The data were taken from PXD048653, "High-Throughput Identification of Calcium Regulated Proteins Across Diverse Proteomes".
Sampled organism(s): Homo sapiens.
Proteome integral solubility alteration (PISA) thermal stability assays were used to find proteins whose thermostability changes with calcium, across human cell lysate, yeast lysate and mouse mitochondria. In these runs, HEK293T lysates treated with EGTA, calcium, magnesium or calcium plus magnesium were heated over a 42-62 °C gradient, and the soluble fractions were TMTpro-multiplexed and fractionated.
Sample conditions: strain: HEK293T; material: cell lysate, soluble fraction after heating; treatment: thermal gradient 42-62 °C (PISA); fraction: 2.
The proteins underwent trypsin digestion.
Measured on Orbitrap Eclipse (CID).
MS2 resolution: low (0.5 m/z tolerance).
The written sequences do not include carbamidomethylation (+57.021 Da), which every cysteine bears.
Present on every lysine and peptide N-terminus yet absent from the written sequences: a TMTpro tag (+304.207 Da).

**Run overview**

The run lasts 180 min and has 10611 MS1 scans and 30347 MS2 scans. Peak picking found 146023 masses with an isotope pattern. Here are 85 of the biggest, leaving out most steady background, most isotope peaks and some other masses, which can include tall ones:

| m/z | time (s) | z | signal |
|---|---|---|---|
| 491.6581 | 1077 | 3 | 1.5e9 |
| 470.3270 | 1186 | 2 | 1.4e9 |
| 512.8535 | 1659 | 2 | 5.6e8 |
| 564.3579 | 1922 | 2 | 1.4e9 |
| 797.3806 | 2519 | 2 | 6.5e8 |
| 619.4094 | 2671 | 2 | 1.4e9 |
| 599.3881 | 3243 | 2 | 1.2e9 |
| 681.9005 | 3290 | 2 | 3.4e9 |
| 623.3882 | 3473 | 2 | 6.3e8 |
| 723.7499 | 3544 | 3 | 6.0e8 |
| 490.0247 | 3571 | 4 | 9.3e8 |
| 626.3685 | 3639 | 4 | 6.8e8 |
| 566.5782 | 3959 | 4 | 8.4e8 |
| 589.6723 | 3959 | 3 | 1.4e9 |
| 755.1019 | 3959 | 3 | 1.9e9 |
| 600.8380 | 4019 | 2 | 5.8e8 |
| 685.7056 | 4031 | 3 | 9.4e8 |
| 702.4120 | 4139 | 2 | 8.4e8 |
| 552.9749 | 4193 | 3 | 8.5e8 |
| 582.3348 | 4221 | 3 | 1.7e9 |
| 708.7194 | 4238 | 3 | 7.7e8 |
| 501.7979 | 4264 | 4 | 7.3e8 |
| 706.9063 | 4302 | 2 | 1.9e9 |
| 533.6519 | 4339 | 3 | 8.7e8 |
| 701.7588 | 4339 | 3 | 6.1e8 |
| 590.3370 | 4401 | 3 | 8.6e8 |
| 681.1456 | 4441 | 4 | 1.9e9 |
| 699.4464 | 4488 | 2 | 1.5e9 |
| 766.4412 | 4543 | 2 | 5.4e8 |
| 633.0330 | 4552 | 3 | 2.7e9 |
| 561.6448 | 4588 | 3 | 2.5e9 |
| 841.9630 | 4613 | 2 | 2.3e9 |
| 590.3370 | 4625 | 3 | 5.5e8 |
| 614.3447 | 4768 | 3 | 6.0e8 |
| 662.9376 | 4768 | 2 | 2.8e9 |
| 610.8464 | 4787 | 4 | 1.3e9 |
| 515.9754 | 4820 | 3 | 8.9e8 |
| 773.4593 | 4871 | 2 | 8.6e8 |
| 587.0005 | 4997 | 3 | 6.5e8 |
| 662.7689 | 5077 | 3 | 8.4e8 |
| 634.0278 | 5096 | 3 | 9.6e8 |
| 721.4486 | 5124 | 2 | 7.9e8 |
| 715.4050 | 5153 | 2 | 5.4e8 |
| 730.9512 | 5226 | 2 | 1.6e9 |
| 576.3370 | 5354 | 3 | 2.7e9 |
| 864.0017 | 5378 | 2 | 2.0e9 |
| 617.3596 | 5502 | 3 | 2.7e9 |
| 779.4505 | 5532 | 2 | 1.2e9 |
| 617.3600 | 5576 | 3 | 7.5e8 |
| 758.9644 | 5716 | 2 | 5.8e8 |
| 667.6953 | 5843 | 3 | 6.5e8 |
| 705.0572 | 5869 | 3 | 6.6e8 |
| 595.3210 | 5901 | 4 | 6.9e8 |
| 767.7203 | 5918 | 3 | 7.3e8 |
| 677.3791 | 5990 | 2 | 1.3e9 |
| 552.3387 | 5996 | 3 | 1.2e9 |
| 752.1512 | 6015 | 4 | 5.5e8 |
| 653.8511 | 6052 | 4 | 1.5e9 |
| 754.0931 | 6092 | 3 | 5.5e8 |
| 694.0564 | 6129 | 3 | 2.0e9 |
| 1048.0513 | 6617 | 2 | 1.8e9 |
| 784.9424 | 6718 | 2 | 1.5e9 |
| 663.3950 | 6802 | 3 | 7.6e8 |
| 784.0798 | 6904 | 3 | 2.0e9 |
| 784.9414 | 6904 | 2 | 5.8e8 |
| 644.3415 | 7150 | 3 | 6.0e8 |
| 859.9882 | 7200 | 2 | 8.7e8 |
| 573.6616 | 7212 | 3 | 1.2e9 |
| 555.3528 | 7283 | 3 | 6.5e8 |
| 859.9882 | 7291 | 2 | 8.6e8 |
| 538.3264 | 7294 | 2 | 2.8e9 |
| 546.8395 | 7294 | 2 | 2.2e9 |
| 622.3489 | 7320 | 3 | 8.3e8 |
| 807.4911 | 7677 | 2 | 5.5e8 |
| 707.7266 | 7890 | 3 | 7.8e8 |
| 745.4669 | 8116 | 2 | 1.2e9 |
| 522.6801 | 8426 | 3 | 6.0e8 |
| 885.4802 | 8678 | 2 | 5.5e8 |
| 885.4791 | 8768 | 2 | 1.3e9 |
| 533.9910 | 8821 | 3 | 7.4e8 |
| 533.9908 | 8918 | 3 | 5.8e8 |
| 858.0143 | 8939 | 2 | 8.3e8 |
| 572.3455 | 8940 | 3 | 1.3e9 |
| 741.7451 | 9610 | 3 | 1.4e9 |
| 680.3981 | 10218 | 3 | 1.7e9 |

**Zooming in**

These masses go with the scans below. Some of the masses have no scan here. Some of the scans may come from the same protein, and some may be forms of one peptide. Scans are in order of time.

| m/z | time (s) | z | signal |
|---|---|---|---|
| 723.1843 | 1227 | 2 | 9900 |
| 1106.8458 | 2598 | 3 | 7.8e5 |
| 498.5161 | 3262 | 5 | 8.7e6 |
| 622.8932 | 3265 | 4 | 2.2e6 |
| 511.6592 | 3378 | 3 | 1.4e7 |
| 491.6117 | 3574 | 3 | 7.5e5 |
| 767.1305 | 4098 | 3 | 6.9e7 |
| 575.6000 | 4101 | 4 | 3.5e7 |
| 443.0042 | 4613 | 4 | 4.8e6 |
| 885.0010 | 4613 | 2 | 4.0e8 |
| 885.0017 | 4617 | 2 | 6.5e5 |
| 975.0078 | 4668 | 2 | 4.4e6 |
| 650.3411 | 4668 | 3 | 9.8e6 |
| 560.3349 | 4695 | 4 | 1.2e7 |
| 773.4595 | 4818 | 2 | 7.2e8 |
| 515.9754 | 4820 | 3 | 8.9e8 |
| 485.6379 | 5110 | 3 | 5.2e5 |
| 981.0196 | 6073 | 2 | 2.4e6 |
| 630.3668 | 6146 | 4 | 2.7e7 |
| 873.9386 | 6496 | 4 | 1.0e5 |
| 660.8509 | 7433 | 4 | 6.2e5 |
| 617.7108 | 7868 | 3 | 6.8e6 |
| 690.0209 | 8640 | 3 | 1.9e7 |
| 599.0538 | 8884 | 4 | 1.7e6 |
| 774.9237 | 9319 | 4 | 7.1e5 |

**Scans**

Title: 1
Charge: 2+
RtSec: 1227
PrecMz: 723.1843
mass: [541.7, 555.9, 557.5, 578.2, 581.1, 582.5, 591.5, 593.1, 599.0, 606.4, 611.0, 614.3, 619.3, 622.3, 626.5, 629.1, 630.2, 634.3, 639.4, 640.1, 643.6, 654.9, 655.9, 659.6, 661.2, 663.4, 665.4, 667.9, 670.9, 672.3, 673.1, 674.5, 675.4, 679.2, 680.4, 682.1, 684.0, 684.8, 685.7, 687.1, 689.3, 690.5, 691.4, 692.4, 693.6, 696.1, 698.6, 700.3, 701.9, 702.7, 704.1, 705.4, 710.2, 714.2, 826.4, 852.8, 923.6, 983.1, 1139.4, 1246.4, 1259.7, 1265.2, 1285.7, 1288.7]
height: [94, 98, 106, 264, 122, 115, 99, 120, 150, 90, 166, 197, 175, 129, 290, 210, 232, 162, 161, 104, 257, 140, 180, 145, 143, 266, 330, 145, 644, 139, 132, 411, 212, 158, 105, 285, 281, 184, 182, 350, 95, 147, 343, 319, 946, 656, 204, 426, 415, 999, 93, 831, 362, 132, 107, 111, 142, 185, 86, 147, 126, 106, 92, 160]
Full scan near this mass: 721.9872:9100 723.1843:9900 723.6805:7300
Annotated peaks: nothing assigned
Suggested sequence: no reliable match

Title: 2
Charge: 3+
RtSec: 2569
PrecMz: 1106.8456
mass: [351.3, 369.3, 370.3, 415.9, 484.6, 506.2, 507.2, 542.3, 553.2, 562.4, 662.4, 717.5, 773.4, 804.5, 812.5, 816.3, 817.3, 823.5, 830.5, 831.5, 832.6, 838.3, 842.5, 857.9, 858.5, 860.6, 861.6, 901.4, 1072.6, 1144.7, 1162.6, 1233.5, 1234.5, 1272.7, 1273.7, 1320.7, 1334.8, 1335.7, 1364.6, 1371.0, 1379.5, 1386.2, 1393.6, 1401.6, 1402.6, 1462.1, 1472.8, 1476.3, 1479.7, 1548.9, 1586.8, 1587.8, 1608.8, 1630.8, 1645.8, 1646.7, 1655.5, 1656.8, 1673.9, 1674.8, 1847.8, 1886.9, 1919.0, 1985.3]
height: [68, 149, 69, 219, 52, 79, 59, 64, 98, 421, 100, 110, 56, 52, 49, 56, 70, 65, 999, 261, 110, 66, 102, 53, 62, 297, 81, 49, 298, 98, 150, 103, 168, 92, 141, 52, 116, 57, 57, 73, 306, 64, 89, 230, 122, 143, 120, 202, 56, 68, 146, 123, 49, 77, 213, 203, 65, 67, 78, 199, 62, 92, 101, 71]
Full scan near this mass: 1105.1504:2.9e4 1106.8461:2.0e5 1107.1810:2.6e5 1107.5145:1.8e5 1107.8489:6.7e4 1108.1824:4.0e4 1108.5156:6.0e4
Annotated peaks: y3 = 369.3; y4 = 506.2; y6 = 662.4; y8 = 830.5; y8^2 = 415.9; y11 = 1162.6; y12 = 1233.5; y13 = 1334.8; y14^2 = 717.5; y15 = 1548.9; y16 = 1645.8; y16^2 = 823.5; y25^2 = 1273.7; y27^2 = 1379.5; b3 = 562.4; b5 = 773.4; b6 = 860.6; b8 = 1072.6; b10 = 1272.7; b11 = 1401.6; b12 = 1472.8; b13 = 1586.8; b14 = 1673.9; y3-H2O = 351.3; y8-H2O = 812.5; y17-H2O^2 = 857.9; b6-H2O = 842.5; y8 iso1 = 831.5; b6 iso1 = 861.6; y13 iso1 = 1335.7; b11 iso1 = 1402.6; b13 iso1 = 1587.8; y16 iso1 = 1646.7
Suggested sequence: AGEPNSPDAEEANSPDVTAGCDPAGVHPPR [secure, 99%]

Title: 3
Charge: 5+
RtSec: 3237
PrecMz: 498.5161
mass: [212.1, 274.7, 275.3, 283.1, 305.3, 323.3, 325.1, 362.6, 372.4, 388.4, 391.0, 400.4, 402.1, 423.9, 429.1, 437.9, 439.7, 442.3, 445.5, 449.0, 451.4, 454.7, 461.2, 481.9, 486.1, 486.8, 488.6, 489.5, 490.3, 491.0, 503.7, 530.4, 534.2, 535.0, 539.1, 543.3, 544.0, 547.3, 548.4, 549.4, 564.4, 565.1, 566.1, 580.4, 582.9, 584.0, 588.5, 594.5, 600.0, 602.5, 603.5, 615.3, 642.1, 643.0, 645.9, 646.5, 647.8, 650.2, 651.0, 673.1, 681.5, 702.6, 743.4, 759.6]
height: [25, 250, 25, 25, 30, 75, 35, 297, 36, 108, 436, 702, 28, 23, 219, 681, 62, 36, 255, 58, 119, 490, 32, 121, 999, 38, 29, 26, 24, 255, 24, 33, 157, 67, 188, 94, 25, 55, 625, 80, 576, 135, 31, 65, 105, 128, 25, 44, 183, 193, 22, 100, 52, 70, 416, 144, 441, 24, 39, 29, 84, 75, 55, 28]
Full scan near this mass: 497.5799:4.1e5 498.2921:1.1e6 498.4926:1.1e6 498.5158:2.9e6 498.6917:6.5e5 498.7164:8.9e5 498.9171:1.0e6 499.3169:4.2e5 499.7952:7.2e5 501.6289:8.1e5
Annotated peaks: y1 = 451.4; y2 = 548.4; y2^2 = 274.7; y3^2 = 491.0; y4^2 = 564.4; y5^2 = 645.9; y6^2 = 702.6; y7^2 = 759.6; y8^3 = 539.1; b1 = 442.3; b2^2 = 437.9; b4^2 = 543.3; b5^2 = 600.0; b5^3 = 400.4; b6^2 = 681.5; b6^3 = 454.7; b8^3 = 647.8; y2 iso1 = 549.4
Suggested sequence: HKPNIYFKPK [secure, 99%]

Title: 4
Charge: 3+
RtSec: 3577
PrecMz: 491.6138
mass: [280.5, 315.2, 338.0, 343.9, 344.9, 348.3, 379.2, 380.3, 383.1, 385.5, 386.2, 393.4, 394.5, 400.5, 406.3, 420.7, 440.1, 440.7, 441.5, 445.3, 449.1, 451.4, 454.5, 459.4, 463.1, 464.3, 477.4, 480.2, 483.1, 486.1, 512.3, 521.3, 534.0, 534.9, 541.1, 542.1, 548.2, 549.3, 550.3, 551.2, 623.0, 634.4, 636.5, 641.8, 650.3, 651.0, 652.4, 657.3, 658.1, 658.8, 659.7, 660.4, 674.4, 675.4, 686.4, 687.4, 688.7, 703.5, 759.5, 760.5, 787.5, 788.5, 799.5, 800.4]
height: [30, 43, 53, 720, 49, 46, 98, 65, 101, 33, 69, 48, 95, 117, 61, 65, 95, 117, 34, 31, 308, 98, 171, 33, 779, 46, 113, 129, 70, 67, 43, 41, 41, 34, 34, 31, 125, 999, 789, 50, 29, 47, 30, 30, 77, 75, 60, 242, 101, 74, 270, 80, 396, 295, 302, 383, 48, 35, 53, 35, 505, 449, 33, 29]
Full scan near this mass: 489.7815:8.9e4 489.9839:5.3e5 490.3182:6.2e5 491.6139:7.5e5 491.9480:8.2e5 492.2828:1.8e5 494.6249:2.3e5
Annotated peaks: y3 = 379.2; y5 = 549.3; y6 = 686.4; y6^2 = 343.9; y7 = 799.5; y7^2 = 400.5; b1 = 406.3; b4 = 674.4; b5 = 787.5; b5^2 = 394.5; b6^2 = 463.1; b8^2 = 548.2; b2-H2O = 445.3
Suggested sequence: TGPNLHGLFGR [secure, 99%]

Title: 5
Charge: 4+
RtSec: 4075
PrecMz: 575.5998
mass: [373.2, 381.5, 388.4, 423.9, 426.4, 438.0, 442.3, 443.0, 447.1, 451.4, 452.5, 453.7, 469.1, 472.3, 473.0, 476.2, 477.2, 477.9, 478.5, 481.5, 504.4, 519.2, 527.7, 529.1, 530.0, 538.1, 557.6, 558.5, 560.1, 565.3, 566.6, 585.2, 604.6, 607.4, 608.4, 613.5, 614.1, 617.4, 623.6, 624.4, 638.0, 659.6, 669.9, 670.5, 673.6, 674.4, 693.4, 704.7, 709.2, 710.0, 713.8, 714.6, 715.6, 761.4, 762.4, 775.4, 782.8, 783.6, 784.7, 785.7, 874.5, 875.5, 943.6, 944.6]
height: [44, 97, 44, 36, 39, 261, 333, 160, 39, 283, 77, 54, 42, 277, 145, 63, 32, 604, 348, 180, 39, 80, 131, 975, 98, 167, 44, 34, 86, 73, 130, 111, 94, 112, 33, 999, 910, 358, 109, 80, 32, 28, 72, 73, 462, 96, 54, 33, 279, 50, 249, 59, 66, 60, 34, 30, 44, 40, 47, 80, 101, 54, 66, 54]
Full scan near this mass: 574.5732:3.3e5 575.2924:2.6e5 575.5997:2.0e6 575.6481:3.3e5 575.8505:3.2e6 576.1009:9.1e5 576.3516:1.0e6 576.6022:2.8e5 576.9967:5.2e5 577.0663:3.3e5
Annotated peaks: y1 = 451.4; y2^2 = 442.3; y3^2 = 477.9; y4^2 = 527.7; y5^2 = 585.2; y6^2 = 613.5; y8^2 = 713.8; b3 = 607.4; b5 = 761.4; b5^2 = 381.5; b6 = 874.5; b6^2 = 438.0; b7^2 = 481.5; b8^2 = 538.1; b9^2 = 566.6; b11^2 = 673.6; b12^2 = 709.2; b7-H2O^2 = 472.3; b8-H2O^2 = 529.1; y1 iso1 = 452.5; b3 iso1 = 608.4; b5 iso1 = 762.4; b6 iso1 = 875.5
Suggested sequence: STNPGISIGDVAKK [secure, 99%]

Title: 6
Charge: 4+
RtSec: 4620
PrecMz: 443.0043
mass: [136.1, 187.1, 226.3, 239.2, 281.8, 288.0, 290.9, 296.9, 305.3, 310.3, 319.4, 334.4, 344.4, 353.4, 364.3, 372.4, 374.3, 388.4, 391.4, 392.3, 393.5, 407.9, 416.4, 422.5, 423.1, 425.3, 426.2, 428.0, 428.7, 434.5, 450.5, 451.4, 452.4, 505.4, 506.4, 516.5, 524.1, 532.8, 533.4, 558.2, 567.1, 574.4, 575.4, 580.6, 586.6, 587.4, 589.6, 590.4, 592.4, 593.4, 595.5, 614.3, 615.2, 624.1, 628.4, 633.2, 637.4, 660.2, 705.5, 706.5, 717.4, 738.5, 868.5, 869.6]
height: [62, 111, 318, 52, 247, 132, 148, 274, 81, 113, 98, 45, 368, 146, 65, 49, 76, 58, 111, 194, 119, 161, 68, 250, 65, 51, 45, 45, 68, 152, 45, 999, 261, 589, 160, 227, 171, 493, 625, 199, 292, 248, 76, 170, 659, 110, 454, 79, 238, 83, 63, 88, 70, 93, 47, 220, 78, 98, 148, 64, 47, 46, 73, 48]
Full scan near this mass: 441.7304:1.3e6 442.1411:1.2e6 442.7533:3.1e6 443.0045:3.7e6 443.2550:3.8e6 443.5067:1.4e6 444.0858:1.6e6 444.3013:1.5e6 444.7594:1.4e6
Annotated peaks: y1 = 451.4; y1^2 = 226.3; y2^2 = 290.9; y3 = 637.4; y3^2 = 319.4; y4 = 738.5; y6^2 = 532.8; y7^2 = 589.6; y8^2 = 633.2; b1 = 392.3; b2 = 505.4; b3 = 592.4; b4 = 705.5; b4^2 = 353.4; b5 = 868.5; b6^2 = 516.5; b7^2 = 567.1; b8^2 = 595.5; b9^2 = 660.2; y8-H2O^2 = 624.1; b3-H2O = 574.4; b8-H2O^2 = 586.6; a1 = 364.3; y7-H2O^2 or y2 = 580.6; immonium Y = 136.1; y1 iso1 = 452.4; b2 iso1 = 506.4; b3-H2O iso1 = 575.4; b3 iso1 = 593.4; b4 iso1 = 706.5; b5 iso1 = 869.6
Suggested sequence: SISLYYTGEK [secure, 99%]

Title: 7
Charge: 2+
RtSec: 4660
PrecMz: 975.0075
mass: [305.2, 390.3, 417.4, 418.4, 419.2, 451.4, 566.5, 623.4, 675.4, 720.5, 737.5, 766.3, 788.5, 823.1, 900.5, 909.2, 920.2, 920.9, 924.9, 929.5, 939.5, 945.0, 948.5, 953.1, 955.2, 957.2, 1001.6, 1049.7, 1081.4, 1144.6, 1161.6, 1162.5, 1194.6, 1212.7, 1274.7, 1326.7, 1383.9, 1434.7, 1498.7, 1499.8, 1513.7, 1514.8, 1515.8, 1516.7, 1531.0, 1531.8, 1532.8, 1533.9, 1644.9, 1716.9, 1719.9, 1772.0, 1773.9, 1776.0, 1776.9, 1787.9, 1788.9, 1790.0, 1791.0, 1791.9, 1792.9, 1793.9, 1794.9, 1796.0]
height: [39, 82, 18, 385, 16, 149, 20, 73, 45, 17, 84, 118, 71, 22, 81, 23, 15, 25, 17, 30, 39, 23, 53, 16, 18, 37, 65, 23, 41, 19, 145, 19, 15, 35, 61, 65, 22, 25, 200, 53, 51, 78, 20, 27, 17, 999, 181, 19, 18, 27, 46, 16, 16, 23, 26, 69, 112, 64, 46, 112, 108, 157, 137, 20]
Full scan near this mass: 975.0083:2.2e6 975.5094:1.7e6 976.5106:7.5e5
Annotated peaks: y1 = 451.4; y2 = 566.5; y3 = 623.4; y4 = 737.5; y5 = 900.5; y6 = 1001.6; y7 = 1161.6; y8 = 1274.7; y9 = 1434.7; y10 = 1531.8; y10^2 = 766.3; b1 = 418.4; b3 = 675.4; b4 = 788.5; b5 = 948.5; b6 = 1049.7; b7 = 1212.7; b8 = 1326.7; b9 = 1383.9; b10 = 1498.7; y7-NH3 = 1144.6; y10-H2O = 1513.7; y10-NH3 = 1514.8; a1 = 390.3; y7 iso1 = 1162.5; b10 iso1 = 1499.8; y10-NH3 iso1 = 1515.8; y10 iso1 = 1532.8
Suggested sequence: LPCICTYNGDK [secure, 99%]

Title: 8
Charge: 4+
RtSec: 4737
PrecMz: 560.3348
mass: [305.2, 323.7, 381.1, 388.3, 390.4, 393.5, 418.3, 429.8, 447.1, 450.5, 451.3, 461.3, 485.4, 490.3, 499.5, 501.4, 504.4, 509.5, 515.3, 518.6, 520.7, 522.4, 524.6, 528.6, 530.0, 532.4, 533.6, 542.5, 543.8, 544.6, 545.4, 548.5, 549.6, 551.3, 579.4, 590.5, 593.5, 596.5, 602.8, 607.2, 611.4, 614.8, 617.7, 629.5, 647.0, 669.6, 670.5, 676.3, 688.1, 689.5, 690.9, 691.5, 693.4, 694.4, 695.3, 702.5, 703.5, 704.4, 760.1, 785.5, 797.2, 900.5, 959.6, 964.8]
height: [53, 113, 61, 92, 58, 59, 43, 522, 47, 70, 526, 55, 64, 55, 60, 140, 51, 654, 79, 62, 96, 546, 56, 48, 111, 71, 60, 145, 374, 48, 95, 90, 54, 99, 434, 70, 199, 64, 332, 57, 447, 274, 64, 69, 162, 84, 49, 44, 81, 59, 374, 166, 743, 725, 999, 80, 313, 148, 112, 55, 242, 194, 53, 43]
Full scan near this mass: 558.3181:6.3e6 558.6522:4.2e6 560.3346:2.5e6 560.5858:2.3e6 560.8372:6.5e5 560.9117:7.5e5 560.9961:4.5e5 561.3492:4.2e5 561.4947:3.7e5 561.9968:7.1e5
Annotated peaks: y1 = 451.3; y6^2 = 509.5; y9^2 = 690.9; y11^2 = 797.2; b2 = 490.3; b3^2 = 323.7; b5^2 = 429.8; b8^2 = 611.4; b9^2 = 647.0; b10^2 = 703.5; b11^2 = 760.1; y3-H2O = 702.5; b3-NH3 = 629.5
Suggested sequence: GQRPDFTDAIILRK [secure, 99%]

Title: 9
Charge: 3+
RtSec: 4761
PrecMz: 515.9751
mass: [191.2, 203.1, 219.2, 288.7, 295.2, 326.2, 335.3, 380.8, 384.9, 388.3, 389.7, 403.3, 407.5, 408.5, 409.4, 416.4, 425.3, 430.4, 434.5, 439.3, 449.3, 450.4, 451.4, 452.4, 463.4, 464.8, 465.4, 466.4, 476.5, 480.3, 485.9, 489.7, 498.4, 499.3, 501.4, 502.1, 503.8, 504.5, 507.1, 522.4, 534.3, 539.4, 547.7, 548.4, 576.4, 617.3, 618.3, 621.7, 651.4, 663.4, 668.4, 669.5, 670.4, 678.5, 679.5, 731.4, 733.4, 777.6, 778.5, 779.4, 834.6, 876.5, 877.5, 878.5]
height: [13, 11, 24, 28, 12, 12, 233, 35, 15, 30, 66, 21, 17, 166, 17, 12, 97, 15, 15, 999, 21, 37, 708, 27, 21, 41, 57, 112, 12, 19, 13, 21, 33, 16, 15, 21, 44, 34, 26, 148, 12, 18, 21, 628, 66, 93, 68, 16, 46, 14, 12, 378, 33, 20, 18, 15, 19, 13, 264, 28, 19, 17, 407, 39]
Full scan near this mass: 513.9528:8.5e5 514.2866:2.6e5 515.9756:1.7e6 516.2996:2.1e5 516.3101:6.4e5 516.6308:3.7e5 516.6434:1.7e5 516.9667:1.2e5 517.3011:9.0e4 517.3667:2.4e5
Annotated peaks: y1 = 451.4; y2 = 522.4; y3 = 669.5; y3^2 = 335.3; b2 = 463.4; b3 = 576.4; b5 = 778.5; b5^2 = 389.7; b6 = 877.5; b6^2 = 439.3; y3-H2O = 651.4; b5-H2O^2 = 380.8; a3 or b8^2 = 548.4; y1 iso1 = 452.4; y3 iso1 = 670.4; b5 iso1 = 779.4; b6 iso1 = 878.5
Suggested sequence: TGISDVFAK [secure, 99%]

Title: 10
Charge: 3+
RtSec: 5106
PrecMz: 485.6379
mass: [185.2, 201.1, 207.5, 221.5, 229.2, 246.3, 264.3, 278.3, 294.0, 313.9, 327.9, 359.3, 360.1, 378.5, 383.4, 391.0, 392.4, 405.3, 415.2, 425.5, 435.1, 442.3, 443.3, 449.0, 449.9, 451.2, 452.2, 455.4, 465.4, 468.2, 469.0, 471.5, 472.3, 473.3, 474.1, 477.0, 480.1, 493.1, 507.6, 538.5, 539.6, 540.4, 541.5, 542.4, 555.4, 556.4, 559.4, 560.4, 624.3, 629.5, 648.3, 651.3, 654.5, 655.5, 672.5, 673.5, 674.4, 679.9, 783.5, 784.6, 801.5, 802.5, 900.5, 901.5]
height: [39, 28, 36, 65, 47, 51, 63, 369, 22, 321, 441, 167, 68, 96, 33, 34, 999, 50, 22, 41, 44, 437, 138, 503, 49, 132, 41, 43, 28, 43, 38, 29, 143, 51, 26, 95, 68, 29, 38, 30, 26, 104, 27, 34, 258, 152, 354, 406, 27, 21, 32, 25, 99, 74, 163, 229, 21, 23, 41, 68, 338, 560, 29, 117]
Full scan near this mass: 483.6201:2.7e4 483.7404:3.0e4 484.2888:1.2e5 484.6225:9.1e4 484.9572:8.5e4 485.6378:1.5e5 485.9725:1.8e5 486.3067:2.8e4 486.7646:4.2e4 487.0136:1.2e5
Annotated peaks: y2 = 246.3; y3 = 359.3; y4 = 472.3; y5 = 559.4; y6 = 672.5; y7 = 801.5; y8^2 = 451.2; b1 = 442.3; b2 = 555.4; b2^2 = 278.3; b3 = 654.5; b3^2 = 327.9; b4 = 783.5; b4^2 = 392.4; b5^2 = 449.0; y2-NH3 = 229.2; b1 iso1 = 443.3; y4 iso1 = 473.3
Suggested sequence: HLVELSILAR [secure, 99%]

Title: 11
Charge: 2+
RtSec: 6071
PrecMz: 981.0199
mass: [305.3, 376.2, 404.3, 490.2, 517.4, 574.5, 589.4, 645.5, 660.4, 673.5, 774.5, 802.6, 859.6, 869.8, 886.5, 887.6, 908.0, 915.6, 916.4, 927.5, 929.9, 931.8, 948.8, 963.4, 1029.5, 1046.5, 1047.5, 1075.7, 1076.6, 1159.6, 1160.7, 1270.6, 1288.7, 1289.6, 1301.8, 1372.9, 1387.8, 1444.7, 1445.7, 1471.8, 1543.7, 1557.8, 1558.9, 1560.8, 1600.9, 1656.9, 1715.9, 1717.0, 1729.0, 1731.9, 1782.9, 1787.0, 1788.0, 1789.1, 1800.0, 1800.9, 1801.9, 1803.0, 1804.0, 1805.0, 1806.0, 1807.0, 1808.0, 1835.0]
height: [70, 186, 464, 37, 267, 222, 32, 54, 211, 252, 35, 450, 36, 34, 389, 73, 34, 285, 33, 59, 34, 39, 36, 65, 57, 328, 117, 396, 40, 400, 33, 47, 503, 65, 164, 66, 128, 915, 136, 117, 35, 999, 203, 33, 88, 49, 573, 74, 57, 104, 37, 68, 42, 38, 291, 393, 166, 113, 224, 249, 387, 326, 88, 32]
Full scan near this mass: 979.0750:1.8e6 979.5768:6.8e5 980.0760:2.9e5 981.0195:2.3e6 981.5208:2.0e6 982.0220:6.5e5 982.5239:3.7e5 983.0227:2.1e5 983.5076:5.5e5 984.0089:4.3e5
Annotated peaks: y4 = 490.2; y5 = 589.4; y6 = 660.4; y8 = 886.5; y9 = 1046.5; y10 = 1159.6; y11 = 1288.7; y12 = 1387.8; y13 = 1444.7; y14 = 1557.8; b1 = 404.3; b2 = 517.4; b3 = 574.5; b4 = 673.5; b5 = 802.6; b6 = 915.6; b7 = 1075.7; b9 = 1301.8; b10 = 1372.9; b11 = 1471.8; b12 = 1600.9; b13 = 1715.9; b14 = 1787.0; y9-NH3 = 1029.5; y11-H2O = 1270.6; a1 = 376.2; a4 = 645.5; a5 = 774.5; y9 iso1 = 1047.5; b7 iso1 = 1076.6; y10 iso1 = 1160.7; y11 iso1 = 1289.6; y13 iso1 = 1445.7; y14 iso1 = 1558.9; b13 iso1 = 1717.0; b14 iso1 = 1788.0
Suggested sequence: VIGVELCPEAVEDAR [secure, 99%]

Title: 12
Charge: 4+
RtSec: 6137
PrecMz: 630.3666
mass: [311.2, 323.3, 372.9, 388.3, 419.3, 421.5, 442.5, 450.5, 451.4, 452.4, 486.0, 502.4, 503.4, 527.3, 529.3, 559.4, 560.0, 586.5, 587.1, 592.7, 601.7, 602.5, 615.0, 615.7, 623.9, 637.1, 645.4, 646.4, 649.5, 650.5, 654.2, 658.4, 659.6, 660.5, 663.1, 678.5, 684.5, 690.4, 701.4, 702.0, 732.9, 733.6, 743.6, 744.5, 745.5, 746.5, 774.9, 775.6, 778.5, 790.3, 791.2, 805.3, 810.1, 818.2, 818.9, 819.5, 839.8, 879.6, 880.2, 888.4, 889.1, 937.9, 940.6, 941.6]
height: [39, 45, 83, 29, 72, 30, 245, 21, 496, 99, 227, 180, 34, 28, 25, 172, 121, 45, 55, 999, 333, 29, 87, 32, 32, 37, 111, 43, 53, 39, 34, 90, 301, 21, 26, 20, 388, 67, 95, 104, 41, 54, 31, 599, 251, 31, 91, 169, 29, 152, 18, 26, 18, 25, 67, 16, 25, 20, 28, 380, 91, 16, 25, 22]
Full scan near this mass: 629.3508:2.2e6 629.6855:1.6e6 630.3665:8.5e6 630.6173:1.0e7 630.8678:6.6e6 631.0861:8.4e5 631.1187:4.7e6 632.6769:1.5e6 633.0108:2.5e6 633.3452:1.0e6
Annotated peaks: y1 = 451.4; y2^2 = 442.5; y3^2 = 486.0; y4^2 = 559.4; y6^2 = 659.6; y8^2 = 790.3; y10^2 = 888.4; b1 = 419.3; b3 = 645.4; b4 = 744.5; b4^2 = 372.9; b6 = 940.6; b8^2 = 601.7; b10^2 = 701.4; b11^2 = 774.9; y10^3 or b8-H2O^2 = 592.7; y1 iso1 = 452.4; b3 iso1 = 646.4; b4 iso1 = 745.5
Suggested sequence: NPEVPVNFAEFSKK [secure, 99%]

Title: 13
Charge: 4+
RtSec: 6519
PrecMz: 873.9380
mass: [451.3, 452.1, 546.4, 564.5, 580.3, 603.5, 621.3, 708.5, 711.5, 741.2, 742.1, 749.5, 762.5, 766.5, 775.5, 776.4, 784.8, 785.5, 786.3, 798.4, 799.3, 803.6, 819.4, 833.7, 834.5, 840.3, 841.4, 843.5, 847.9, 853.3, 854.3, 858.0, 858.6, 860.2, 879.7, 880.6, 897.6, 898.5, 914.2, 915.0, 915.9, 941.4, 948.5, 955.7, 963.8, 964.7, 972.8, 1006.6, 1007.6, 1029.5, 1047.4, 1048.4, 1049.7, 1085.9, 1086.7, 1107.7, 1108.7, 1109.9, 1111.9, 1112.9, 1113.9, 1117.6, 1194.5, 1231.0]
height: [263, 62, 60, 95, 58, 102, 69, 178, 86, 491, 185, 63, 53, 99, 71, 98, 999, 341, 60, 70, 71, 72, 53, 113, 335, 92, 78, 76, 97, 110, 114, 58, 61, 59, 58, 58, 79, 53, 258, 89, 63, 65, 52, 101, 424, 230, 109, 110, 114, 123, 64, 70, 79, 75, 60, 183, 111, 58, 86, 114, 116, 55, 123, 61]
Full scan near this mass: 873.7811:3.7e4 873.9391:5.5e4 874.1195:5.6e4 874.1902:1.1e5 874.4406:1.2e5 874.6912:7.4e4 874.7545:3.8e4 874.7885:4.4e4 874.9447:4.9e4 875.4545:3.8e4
Annotated peaks: y1 = 451.3; y2 = 580.3; y3 = 708.5; y10^2 = 741.2; y11^2 = 784.8; b3 = 603.5; b4 = 766.5; b5 = 879.7; b7 = 1107.7; b14^2 = 914.2; b15^2 = 963.8; b18^2 = 1112.9; b4-NH3 = 749.5; b7 iso1 = 1108.7
Suggested sequence: GIQYIDLSSDSEDVVSPNCSNTVQEK [secure, 99%]

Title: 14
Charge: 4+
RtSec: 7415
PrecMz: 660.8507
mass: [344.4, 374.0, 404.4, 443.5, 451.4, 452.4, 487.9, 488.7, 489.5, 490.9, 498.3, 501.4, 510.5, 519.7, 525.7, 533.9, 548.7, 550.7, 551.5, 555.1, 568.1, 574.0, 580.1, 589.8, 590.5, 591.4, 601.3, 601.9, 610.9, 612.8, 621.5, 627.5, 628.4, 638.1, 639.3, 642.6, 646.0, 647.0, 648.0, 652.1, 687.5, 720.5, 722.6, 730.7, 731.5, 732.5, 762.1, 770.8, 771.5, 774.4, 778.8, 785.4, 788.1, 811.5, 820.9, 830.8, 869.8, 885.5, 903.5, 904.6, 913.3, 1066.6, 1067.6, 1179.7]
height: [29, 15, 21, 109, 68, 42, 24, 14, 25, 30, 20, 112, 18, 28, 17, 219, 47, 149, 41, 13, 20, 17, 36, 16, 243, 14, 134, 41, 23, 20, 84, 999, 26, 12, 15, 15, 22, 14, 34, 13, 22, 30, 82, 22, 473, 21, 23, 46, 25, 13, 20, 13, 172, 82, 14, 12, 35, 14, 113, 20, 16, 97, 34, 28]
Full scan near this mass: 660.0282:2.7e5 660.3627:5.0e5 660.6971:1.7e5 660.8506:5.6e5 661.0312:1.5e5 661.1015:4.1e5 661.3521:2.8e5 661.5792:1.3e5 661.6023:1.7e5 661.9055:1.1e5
Annotated peaks: y1 = 451.4; y6^2 = 501.4; y8^2 = 601.3; y10^2 = 731.5; y11^2 = 788.1; b1 = 404.4; b3 = 590.5; b6 = 903.5; b7 = 1066.6; b7^2 = 533.9; b8 = 1179.7; b10^2 = 720.5; b11^2 = 770.8; y10-H2O^2 = 722.6; b11-H2O^2 = 762.1; b12-H2O^2 = 811.5; b3 iso1 = 591.4; b7 iso1 = 1067.6
Suggested sequence: VEGPSEYIMETVDAQHVK [secure, 99%]

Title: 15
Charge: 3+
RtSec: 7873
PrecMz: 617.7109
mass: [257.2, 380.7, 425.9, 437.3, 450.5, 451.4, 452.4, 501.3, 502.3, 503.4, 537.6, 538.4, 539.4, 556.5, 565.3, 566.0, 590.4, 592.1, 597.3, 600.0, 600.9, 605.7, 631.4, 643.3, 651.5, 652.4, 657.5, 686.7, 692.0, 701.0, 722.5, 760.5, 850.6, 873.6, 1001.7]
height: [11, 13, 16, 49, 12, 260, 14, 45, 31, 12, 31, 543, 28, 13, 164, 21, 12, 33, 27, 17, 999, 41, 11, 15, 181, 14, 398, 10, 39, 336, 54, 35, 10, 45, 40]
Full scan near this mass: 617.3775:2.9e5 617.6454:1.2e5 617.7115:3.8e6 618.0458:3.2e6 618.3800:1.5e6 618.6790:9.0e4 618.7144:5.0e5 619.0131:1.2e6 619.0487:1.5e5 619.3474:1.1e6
Annotated peaks: y1 = 451.4; y2 = 538.4; y3 = 651.5; y4 = 722.5; b5^2 = 600.9; b6^2 = 657.5; b7^2 = 701.0; b5-H2O^2 = 592.1; b7-H2O^2 = 692.0; b4^2 or b2-NH3 = 565.3; y1 iso1 = 452.4; y2 iso1 = 539.4; y3 iso1 = 652.4
Suggested sequence: NYKDALSK [uncertain, 45%]; alternatively M(ox)SAKSAISK [outside chance, 30%]
More than one sequence is compatible with the scan.

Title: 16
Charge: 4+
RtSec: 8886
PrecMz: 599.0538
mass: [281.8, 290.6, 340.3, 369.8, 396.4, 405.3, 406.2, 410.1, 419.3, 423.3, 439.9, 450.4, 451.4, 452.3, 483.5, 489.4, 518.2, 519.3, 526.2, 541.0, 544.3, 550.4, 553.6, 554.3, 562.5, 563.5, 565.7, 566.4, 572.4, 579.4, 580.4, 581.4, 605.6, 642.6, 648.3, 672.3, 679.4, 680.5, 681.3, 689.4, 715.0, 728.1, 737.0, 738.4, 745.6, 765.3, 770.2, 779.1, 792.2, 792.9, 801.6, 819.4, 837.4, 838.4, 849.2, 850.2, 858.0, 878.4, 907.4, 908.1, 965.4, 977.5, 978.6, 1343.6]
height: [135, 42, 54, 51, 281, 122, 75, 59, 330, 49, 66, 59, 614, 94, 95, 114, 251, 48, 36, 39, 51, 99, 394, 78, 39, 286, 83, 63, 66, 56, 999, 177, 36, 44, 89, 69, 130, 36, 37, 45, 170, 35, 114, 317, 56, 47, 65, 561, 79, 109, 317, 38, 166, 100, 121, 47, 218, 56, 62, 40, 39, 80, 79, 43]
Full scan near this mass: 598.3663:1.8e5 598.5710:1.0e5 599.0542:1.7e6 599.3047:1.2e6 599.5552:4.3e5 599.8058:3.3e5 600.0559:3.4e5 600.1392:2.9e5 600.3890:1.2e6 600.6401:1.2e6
Annotated peaks: y1 = 451.4; y2 = 580.4; y3 = 679.4; y3^2 = 340.3; y9^2 = 715.0; y10^2 = 779.1; b2 = 566.4; b3 = 681.3; b4 = 738.4; b5 = 837.4; b5^2 = 419.3; b6 = 965.4; b6^2 = 483.5; b7^2 = 563.5; b9 = 1343.6; b9^2 = 672.3; b10^2 = 737.0; b11^2 = 801.6; b12^2 = 858.0; b13^2 = 907.4; y2-H2O = 562.5; b7-H2O^2 = 554.3; b12-H2O^2 = 849.2; y1 iso1 = 452.3; y2 iso1 = 581.4; y3 iso1 = 680.5; b5 iso1 = 838.4
Suggested sequence: TCDGVQCAFEELVEK [secure, 99%]

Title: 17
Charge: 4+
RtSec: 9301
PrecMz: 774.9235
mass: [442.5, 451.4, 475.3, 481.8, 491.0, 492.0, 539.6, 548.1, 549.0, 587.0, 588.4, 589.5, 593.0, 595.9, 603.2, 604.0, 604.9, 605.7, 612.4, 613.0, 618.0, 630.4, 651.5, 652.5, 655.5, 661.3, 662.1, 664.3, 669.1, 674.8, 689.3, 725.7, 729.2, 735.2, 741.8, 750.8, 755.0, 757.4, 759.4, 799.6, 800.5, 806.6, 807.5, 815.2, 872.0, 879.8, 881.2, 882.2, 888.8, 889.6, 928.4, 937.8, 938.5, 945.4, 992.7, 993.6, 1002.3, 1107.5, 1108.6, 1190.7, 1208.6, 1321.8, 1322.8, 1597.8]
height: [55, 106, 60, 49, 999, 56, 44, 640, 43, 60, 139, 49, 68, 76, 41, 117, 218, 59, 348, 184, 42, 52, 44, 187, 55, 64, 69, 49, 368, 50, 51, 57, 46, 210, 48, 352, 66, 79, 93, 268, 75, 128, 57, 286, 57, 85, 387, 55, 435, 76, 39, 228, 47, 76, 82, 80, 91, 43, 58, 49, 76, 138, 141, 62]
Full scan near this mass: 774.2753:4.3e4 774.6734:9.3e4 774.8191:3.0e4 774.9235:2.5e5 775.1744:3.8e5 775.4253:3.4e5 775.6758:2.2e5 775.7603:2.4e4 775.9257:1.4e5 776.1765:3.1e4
Annotated peaks: y1 = 451.4; y2^2 = 442.5; y3^2 = 491.0; y4^2 = 548.1; y5^2 = 612.4; y6^2 = 669.1; y7^2 = 750.8; y8^2 = 815.2; y9^2 = 888.8; b2 = 475.3; b3 = 588.4; b4 = 806.6; b6 = 992.7; b8 = 1208.6; b8^2 = 604.9; b9 = 1321.8; b10^2 = 735.2; b11 = 1597.8; b11^2 = 799.6; b12^2 = 881.2; b13^2 = 937.8; b14^2 = 1002.3; y9-H2O^2 = 879.8; y13-H2O^2 = 1108.6; b8-H2O = 1190.7; b9-H2O^2 = 652.5; b12-H2O^2 = 872.0; b3 iso1 = 589.5; b4 iso1 = 807.5; b9 iso1 = 1322.8
Suggested sequence: GIIW(diox)GEDTLM(ox)EYLENPKK [probable, 90%]

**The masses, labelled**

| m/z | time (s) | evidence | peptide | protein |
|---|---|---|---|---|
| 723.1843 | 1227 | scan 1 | not assigned | - |
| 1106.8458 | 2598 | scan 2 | AGEPNSPDAEEANSPDVTAGCDPAGVHPPR | NSUN2 |
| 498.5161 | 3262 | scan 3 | HKPNIYFKPK | DRG2 |
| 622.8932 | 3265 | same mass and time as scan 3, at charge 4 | HKPNIYFKPK | DRG2 |
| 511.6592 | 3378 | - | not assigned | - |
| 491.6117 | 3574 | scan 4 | TGPNLHGLFGR | CYCS |
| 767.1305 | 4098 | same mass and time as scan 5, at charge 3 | STNPGISIGDVAKK | HMGB3 |
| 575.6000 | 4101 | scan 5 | STNPGISIGDVAKK | HMGB3 |
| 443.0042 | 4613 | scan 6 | SISLYYTGEK | NCL |
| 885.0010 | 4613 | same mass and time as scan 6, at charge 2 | SISLYYTGEK | NCL |
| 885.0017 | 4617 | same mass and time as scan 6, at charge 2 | SISLYYTGEK | NCL |
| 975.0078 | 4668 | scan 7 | LPCICTYNGDK | STRN3 |
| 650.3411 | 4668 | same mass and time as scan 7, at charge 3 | LPCICTYNGDK | STRN3 |
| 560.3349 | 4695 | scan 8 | GQRPDFTDAIILRK | DRG2 |
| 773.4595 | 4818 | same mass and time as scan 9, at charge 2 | TGISDVFAK | NCL |
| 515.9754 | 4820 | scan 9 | TGISDVFAK | NCL |
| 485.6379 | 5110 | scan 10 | HLVELSILAR | ATM |
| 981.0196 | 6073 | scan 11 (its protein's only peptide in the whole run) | VIGVELCPEAVEDAR | TRMT2A (rests on one peptide) |
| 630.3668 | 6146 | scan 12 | NPEVPVNFAEFSKK | HMGB3 |
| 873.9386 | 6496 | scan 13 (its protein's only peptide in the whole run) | GIQYIDLSSDSEDVVSPNCSNTVQEK | SMARCAD1 (rests on one peptide) |
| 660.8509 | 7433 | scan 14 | VEGPSEYIMETVDAQHVK | SH2B1 |
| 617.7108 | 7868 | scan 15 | NYKDALSK (only a guess) | - |
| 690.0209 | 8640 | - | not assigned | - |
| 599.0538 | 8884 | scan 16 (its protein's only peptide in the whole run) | TCDGVQCAFEELVEK | RAB18 (rests on one peptide) |
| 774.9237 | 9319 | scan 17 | GIIW(diox)GEDTLM(ox)EYLENPKK | CYCS |

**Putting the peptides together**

- Scans 3 and 8: 2 peptides of Developmentally-regulated GTP-binding protein 2 (DRG2, P55039). These scans cover residues 173-182 and 298-311 of its 364 residues.
- Scans 4 and 17: 2 peptides of Cytochrome c (CYCS, P99999). These scans cover residues 29-39 and 57-74 of its 105 residues.
- Scans 5 and 12: 2 peptides of High mobility group protein B3 (HMGB3, O15347). These scans cover residues 31-44 and 113-126 of its 200 residues.
- Scans 6 and 9: 2 peptides of Nucleolin (NCL, P19338). These scans cover residues 325-333 and 458-467 of its 710 residues.